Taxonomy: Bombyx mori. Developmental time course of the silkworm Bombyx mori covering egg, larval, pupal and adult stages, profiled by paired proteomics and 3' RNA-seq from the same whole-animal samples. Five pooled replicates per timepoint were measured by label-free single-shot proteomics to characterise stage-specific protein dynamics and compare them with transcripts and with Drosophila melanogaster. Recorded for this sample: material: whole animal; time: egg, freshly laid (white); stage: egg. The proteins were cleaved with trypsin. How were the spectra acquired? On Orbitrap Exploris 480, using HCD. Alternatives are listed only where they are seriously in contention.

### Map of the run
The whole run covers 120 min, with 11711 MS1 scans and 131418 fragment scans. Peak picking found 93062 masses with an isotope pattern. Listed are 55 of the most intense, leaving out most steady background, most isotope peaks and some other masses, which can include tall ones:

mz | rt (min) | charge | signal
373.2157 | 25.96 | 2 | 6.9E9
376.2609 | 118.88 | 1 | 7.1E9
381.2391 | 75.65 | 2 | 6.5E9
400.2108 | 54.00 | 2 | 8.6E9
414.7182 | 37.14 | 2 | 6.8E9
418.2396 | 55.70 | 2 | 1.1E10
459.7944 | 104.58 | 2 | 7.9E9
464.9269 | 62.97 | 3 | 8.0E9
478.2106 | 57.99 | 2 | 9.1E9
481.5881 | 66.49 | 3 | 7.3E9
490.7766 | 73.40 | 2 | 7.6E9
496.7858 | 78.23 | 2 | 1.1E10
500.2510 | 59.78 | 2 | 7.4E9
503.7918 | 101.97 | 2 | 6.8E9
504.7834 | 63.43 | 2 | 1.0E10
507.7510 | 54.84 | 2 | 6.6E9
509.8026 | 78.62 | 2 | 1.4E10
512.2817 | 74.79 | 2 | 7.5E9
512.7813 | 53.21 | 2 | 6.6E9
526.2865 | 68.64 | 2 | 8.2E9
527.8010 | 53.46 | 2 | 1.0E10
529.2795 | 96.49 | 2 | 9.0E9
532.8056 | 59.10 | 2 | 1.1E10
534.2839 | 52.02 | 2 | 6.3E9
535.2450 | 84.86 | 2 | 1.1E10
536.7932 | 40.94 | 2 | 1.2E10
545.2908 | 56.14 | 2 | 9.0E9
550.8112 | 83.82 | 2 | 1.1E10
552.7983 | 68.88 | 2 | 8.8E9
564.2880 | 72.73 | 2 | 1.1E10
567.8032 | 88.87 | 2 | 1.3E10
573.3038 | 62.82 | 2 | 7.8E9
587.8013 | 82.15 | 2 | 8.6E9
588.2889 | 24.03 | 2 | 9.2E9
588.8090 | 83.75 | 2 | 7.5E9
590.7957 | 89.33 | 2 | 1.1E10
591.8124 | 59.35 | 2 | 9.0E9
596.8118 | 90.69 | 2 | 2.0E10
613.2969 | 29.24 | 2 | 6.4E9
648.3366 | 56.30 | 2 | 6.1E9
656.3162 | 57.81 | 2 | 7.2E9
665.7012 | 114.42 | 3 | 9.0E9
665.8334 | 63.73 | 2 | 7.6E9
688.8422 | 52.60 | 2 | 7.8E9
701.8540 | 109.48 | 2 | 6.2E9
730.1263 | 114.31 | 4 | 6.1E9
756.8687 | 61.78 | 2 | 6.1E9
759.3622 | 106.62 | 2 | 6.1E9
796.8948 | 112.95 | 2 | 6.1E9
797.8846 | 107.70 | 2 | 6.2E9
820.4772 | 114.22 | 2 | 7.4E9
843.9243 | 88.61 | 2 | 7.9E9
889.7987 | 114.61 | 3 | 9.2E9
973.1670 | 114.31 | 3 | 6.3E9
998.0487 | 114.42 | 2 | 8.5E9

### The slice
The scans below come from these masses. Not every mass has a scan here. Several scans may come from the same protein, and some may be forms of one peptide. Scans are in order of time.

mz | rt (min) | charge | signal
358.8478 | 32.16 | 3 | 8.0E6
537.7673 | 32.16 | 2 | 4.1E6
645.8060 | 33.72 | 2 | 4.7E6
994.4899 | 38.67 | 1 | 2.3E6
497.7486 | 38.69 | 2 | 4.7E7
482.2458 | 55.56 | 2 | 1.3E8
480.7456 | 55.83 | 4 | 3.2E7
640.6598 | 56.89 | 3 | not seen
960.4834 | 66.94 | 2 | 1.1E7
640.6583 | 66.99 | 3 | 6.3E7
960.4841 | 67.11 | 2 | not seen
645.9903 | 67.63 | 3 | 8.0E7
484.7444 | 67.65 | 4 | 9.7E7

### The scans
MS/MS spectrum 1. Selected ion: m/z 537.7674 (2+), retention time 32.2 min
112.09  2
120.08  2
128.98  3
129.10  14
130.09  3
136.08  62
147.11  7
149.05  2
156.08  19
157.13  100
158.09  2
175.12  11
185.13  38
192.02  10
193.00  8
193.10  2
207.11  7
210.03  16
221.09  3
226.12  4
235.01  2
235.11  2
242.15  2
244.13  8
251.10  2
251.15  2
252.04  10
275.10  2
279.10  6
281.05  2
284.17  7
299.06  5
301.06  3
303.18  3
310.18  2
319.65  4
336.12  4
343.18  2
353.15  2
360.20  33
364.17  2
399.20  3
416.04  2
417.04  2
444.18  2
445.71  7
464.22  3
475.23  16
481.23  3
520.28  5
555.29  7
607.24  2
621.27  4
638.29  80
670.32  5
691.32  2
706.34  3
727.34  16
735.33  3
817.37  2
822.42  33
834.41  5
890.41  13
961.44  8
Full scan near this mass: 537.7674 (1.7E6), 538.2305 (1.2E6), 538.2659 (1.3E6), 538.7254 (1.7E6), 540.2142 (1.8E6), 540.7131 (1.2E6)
What each peak is:
Imm-Y	136.08
y1	156.08
a2	157.13
b2	185.13
int. YG-CO	193.10
int. AY-CO	207.11
int. YG	221.09
int. AY	235.11
int. DK	244.13
y2	284.17
int. YGD	336.12
y7^2+	364.17
y3	399.20
y8^2+	445.71
y9^2+	481.23
y5	555.29
y6	670.32
y7	727.34
y8	890.41
y9	961.44
Putative IDs:
  IAYGDGVDKH (very strong, 99%)

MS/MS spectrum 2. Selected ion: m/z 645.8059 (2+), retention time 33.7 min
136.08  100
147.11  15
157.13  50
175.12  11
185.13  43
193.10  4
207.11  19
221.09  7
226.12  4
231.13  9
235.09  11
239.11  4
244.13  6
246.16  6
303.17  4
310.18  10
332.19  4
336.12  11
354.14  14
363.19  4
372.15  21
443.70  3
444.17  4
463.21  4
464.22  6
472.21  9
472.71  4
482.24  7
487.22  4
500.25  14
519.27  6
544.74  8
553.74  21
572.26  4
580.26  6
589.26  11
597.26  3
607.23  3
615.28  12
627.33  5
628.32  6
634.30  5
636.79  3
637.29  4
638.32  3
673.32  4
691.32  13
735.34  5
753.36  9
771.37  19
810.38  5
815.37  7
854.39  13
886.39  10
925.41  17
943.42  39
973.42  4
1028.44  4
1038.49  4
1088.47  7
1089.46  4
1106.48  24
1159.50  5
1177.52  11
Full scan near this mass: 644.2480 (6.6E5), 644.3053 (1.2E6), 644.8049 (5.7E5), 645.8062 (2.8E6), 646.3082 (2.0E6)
Against scan 1, this peptide measures about 216.08 Da heavier. Recurring here: scan 1's b2. Moved by the same mass: scan 1's y1 to 372.15 (y3 here), y2 to 500.25 (y4 here), y3 to 615.28 (y5 here), y5 to 771.37 (y7 here), y6 to 886.39 (y8 here).
What each peak is:
Imm-Y	136.08
a2	157.13
b2	185.13
int. YG-CO	193.10
int. YG	221.09
int. HT	239.11
int. DK	244.13
int. YGD	336.12
y3-H2O	354.14
y3	372.15
y8^2+	443.70
y9-H2O^2+	463.21
y9^2+	472.21
y4-H2O	482.24
y4	500.25
y10-H2O^2+	544.74
y10^2+	553.74
y11-H2O^2+	580.26
y11^2+	589.26
y5	615.28
prec-NH3^2+	637.29
y7-H2O	753.36
y7	771.37
y8	886.39
y9-H2O	925.41
y9	943.42
y10-H2O	1088.47
y10-NH3	1089.46
y10	1106.48
y11-H2O	1159.50
y11	1177.52
Putative IDs:
  IAYGDGVDKHTD (very strong, 99%)

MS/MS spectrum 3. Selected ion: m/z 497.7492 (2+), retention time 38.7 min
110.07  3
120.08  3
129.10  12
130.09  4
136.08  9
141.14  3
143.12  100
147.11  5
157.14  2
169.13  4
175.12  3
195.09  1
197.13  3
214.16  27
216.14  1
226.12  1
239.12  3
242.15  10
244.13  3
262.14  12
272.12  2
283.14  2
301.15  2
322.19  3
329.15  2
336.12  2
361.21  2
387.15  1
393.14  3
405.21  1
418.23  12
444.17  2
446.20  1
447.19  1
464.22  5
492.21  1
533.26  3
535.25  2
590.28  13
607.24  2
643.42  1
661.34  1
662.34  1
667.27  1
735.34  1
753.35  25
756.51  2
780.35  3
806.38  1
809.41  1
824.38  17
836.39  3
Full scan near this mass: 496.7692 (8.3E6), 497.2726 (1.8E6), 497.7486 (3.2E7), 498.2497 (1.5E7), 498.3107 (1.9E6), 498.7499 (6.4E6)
What each peak is:
y1-H2O	129.10
y1-NH3	130.09
Imm-Y	136.08
a1	143.12
y1	147.11
a2	214.16
b2	242.15
y2-H2O	244.13
y2	262.14
int. DGV	272.12
int. GDGV	329.15
int. YGD	336.12
y3	361.21
int. DGVD	387.15
int. YGDG	393.14
y4	418.23
y5	533.26
y6	590.28
y7-H2O	735.34
y7	753.35
y8-H2O	806.38
y8	824.38
Putative IDs:
  [Carbamidomethyl]-IAYGDGVDK (strong, 85%)

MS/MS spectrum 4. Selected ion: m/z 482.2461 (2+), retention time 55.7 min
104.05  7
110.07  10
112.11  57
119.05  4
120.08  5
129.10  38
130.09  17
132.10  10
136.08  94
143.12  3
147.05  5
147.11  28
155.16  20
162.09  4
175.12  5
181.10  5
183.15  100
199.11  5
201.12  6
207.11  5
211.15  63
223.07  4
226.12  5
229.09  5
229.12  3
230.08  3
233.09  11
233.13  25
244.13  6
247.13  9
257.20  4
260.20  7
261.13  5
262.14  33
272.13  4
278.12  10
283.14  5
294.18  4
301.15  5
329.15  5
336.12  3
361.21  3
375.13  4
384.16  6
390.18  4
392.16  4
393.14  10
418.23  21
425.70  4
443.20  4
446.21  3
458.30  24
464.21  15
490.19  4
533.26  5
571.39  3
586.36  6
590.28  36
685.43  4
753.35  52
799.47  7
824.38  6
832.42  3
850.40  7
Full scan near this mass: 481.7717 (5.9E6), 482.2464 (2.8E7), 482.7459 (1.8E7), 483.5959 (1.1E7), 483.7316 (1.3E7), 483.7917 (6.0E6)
Against scan 3, the neutral mass is about 31.01 Da lighter. Shared peaks include that scan's y1, y2, y4, y5, y6, y7 and y8. Shifted by that mass: that scan's b2 to 211.15.
What each peak is:
a1	112.11
y1-H2O	129.10
y1-NH3	130.09
Imm-Y	136.08
y1	147.11
a2	183.15
b2	211.15
int. GDG	230.08
y2-H2O	244.13
y2	262.14
int. DGV	272.13
int. GDGV	329.15
int. YGDG	393.14
y4	418.23
y5	533.26
y6	590.28
y7	753.35
y8	824.38
Putative IDs:
  [Delta:H(2)C(2)]-IAYGDGVDK (moderate, 80%)

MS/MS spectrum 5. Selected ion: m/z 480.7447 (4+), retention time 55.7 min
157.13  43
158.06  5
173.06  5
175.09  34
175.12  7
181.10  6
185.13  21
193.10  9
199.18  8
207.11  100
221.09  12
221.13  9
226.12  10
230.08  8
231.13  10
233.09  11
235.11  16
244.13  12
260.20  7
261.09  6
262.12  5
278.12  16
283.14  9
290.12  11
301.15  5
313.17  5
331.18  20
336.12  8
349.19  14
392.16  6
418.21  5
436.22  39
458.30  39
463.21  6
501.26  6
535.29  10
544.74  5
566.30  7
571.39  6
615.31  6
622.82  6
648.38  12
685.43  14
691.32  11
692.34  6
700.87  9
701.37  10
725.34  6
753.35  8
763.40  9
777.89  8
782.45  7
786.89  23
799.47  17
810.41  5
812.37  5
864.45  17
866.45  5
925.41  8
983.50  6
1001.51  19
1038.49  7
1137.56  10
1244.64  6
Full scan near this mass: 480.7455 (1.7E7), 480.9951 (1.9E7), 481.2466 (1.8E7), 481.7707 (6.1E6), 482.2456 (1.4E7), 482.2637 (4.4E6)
Compared with scan 2, this peptide measures about 629.35 Da heavier. Shared peaks include scan 2's b2. Moved by the same mass, divided by the ion's charge: scan 2's y3 to 1001.51 (y8 here), y5 to 1244.64 (y10 here), y9^2+ to 786.89 (y14^2+ here).
What each peak is:
a2	157.13
b2	185.13
int. GDG	230.08
y2-H2O	331.18
int. YGD	336.12
y2	349.19
y3-H2O	418.21
y3	436.22
y8^2+	501.26
y4	535.29
y10^2+	622.82
y5	648.38
y12^2+	700.87
y12^2+ isotope	701.37
y6	763.40
b15-NH3^2+	777.89
y14^2+	786.89
y7	864.45
y8-H2O	983.50
y8	1001.51
y10	1244.64
Putative IDs:
  IAYGDGVDKHTDLVSW[Oxidation]K (moderate, 75%)

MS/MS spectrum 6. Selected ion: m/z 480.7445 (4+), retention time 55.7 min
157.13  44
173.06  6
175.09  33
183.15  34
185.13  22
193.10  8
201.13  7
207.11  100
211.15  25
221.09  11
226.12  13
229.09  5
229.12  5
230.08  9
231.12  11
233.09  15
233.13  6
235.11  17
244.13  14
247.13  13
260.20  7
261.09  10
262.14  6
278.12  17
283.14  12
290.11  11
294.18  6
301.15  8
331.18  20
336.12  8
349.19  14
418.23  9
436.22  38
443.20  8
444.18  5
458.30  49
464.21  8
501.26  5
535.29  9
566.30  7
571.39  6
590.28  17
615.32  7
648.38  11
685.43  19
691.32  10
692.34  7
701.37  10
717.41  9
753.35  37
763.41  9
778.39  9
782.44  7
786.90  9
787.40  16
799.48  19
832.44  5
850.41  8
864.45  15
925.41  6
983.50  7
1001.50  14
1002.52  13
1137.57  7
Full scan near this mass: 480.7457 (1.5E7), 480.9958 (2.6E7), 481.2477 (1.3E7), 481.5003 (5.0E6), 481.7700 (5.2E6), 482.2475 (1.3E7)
Compared with scan 2, this peptide measures about 629.35 Da heavier. Shared peaks include scan 2's b2. Shifted by that mass, divided by the ion's charge: scan 2's y3 to 1001.50 (y8 here), y9^2+ to 786.90 (y14^2+ here).
What each peak is:
a2	157.13
b2	185.13
int. GDG	230.08
y2-H2O	331.18
int. YGD	336.12
y2	349.19
y3	436.22
y8^2+	501.26
y4	535.29
y5	648.38
y6	763.41
y14-NH3^2+	778.39
y14^2+	786.90
y7	864.45
y8-H2O	983.50
y8	1001.50
Putative IDs:
  IAYGDGVDKHTDLVSW[Oxidation]K (moderate, 75%)

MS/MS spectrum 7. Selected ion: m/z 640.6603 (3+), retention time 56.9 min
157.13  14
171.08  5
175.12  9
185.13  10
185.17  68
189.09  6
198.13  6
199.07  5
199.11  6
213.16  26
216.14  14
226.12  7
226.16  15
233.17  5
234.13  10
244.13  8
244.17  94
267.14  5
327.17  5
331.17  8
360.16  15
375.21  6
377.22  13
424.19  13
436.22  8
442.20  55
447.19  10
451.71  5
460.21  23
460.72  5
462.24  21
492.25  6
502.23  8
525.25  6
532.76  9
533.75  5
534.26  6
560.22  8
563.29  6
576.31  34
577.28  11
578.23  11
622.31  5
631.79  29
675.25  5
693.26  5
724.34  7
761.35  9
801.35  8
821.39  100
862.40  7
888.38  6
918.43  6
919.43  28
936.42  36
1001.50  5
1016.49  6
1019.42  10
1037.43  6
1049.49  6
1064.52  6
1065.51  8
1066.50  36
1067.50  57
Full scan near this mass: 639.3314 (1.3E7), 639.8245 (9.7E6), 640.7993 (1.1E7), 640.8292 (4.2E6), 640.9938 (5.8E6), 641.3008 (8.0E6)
What each peak is: nothing assigned
Putative IDs: unknown

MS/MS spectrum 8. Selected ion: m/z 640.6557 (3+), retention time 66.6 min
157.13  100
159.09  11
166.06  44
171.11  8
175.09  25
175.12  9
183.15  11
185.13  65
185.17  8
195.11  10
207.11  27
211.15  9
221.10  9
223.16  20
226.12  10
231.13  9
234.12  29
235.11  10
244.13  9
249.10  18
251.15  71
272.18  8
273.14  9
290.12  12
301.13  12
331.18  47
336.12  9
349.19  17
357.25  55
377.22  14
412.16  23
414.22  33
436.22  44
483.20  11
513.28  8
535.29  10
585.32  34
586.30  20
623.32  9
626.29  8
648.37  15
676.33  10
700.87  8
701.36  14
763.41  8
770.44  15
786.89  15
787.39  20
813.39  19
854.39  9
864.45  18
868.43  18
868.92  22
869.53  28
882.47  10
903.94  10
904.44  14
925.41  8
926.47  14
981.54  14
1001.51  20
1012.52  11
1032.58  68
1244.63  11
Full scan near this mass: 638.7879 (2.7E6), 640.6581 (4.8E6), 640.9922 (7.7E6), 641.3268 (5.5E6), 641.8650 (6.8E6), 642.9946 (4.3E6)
Relative to scan 2, this peptide measures about 629.35 Da heavier. Recurring here: scan 2's b2. Moved by the same mass, divided by the ion's charge: that scan's y3 to 1001.51 (y8 here), y5 to 1244.63 (y10 here), y9^2+ to 786.89 (y14^2+ here), y10^2+ to 868.43 (y15^2+ here), y11^2+ to 903.94 (y16^2+ here).
What each peak is:
a2	157.13
Imm-W	159.09
b2	185.13
y2-H2O	331.18
int. YGD	336.12
y2	349.19
y3	436.22
y4	535.29
y5	648.37
b7	676.33
y12^2+	700.87
y6	763.41
y14^2+	786.89
y14^2+ isotope	787.39
y7	864.45
y15^2+	868.43
y15^2+ isotope	868.92
y16^2+	903.94
y16^2+ isotope	904.44
y8	1001.51
y10	1244.63
Putative IDs:
  IAYGDGVDKHTDLVSW[Oxidation]K (moderate, 75%)

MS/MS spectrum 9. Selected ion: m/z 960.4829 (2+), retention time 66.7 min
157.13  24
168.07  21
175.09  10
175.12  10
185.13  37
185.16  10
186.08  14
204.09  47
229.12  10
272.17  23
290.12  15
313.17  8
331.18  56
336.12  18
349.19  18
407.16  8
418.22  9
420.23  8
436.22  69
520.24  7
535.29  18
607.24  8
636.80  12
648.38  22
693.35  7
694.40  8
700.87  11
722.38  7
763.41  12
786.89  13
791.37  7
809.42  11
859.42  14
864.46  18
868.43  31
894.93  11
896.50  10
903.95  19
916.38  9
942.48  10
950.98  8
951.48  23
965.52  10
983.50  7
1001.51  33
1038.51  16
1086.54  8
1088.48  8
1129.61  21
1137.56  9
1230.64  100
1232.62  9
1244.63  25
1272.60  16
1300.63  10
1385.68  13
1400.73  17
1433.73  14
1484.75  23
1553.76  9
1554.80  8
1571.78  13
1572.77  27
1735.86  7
Against scan 2, the neutral mass is about 629.35 Da heavier. The peaks in common include that scan's b2. Moved by the same mass: that scan's y3 to 1001.51 (y8 here), y4 to 1129.61 (y9 here), y5 to 1244.63 (y10 here), y7 to 1400.73 (y12 here), y9 to 1572.77 (y14 here).
What each peak is:
a2	157.13
b2	185.13
int. DL	229.12
int. SW[Oxidation]	290.12
y2-H2O	331.18
int. YGD	336.12
y2	349.19
int. AYGD	407.16
y3-H2O	418.22
y3	436.22
b5	520.24
y4	535.29
b12^2+	636.80
y5	648.38
b13^2+	693.35
y12^2+	700.87
y6	763.41
y14^2+	786.89
b8	791.37
y15-H2O^2+	859.42
y7	864.46
y15^2+	868.43
y16-H2O^2+	894.93
y16^2+	903.95
prec-H2O^2+	951.48
y8-H2O	983.50
y8	1001.51
b10-H2O	1038.51
y9	1129.61
y10	1244.63
b12	1272.60
b13	1385.68
y12	1400.73
b14	1484.75
b15-H2O	1553.76
b15	1571.78
y14	1572.77
y15	1735.86
Putative IDs:
  IAYGDGVDKHTDLVSW[Oxidation]K (moderate, 75%)

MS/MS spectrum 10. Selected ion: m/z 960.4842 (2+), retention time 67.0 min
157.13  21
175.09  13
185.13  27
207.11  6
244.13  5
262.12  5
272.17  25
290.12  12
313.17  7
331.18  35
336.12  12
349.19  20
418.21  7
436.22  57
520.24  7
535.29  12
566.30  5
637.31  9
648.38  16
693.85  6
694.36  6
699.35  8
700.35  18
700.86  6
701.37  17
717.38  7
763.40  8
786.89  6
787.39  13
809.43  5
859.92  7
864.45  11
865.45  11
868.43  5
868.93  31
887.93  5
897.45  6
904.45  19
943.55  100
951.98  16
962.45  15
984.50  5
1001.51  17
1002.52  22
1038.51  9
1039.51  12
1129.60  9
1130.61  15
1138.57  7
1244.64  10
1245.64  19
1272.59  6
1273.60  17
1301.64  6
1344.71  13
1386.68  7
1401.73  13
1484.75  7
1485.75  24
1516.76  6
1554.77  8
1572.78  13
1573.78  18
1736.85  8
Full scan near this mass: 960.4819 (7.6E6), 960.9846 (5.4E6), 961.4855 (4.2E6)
Relative to scan 2, the neutral mass is about 629.36 Da heavier. The peaks in common include that scan's b2. Shifted by that mass, divided by the ion's charge: scan 2's y3 to 1001.51 (y8 here), y4 to 1129.60 (y9 here), y5 to 1244.64 (y10 here), y9 to 1572.78 (y14 here), y9^2+ to 786.89 (y14^2+ here).
What each peak is:
a2	157.13
b2	185.13
y2-H2O	331.18
int. YGD	336.12
y2	349.19
y3-H2O	418.21
y3	436.22
b5	520.24
y4	535.29
y5	648.38
y12^2+	700.86
y6	763.40
y14^2+	786.89
y7	864.45
y7 isotope	865.45
y15^2+	868.43
prec-NH3^2+	951.98
y8	1001.51
b10-H2O	1038.51
b10-H2O isotope	1039.51
y9	1129.60
y10	1244.64
b12	1272.59
b14	1484.75
b15-NH3	1554.77
y14	1572.78
y14 isotope	1573.78
Putative IDs:
  IAYGDGVDKHTDLVSW[Oxidation]K (moderate, 75%)

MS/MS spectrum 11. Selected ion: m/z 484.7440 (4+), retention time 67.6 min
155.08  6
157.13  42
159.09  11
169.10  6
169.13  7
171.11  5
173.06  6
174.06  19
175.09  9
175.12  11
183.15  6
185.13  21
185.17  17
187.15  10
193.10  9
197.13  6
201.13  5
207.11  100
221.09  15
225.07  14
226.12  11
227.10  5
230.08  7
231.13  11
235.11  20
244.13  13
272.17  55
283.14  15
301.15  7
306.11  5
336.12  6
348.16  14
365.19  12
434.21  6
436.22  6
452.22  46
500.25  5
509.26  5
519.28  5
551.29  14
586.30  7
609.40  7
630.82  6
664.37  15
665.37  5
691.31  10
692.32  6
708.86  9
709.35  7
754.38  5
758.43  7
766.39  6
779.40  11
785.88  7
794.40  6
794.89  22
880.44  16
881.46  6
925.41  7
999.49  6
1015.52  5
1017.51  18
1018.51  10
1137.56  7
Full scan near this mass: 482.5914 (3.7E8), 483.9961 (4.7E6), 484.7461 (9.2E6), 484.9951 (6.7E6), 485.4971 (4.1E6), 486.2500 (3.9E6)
Compared with scan 2, the neutral mass is about 645.35 Da heavier. Recurring here: scan 2's b2. Shifted by that mass, divided by the ion's charge: that scan's y3 to 1017.51 (y8 here), y8^2+ to 766.39 (y13^2+ here), y9^2+ to 794.89 (y14^2+ here).
What each peak is:
a2	157.13
Imm-W	159.09
b2	185.13
int. GDG	230.08
int. YGD	336.12
y2-NH3	348.16
y2	365.19
y3-H2O	434.21
y3	452.22
y8-H2O^2+	500.25
y8^2+	509.26
y4	551.29
y10^2+	630.82
y5	664.37
y12^2+	708.86
y13^2+	766.39
y6	779.40
y14-H2O^2+	785.88
y14^2+	794.89
y7	880.44
y8-H2O	999.49
y8	1017.51
Putative IDs:
  IAYGDGVDKHTDLVSW[Dioxidation]K (strong, 90%)

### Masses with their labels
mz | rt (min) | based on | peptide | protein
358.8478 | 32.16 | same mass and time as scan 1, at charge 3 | IAYGDGVDKH | Low molecular mass lipoprotein PBMHP-12 (P09335)
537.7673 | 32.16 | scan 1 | IAYGDGVDKH | Low molecular mass lipoprotein PBMHP-12 (P09335)
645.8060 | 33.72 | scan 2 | IAYGDGVDKHTD | Low molecular mass lipoprotein PBMHP-12 (P09335)
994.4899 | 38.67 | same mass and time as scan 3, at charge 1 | [Carbamidomethyl]-IAYGDGVDK | Low molecular mass lipoprotein PBMHP-12 (P09335)
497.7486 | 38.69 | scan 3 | [Carbamidomethyl]-IAYGDGVDK | Low molecular mass lipoprotein PBMHP-12 (P09335)
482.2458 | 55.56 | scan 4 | [Delta:H(2)C(2)]-IAYGDGVDK (uncertain) | Low molecular mass lipoprotein PBMHP-12 (P09335), if the peptide is right
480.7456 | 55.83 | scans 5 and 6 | IAYGDGVDKHTDLVSW[Oxidation]K (uncertain) | Low molecular mass lipoprotein PBMHP-12 (P09335), if the peptide is right
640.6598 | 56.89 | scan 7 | unknown | -
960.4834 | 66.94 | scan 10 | IAYGDGVDKHTDLVSW[Oxidation]K (uncertain) | Low molecular mass lipoprotein PBMHP-12 (P09335), if the peptide is right
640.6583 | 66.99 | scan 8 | IAYGDGVDKHTDLVSW[Oxidation]K (uncertain) | Low molecular mass lipoprotein PBMHP-12 (P09335), if the peptide is right
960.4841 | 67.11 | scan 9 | IAYGDGVDKHTDLVSW[Oxidation]K (uncertain) | Low molecular mass lipoprotein PBMHP-12 (P09335), if the peptide is right
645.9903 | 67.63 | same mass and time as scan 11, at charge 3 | IAYGDGVDKHTDLVSW[Dioxidation]K | Low molecular mass lipoprotein PBMHP-12 (P09335)
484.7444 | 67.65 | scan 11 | IAYGDGVDKHTDLVSW[Dioxidation]K | Low molecular mass lipoprotein PBMHP-12 (P09335)

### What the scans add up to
- Scans 1, 2, 3 and 11: 4 peptides of Low molecular mass lipoprotein PBMHP-12 (P09335). These scans cover residues 137-153 of its 264 residues. Scans 4, 5, 6, 8, 9 and 10 may belong here too.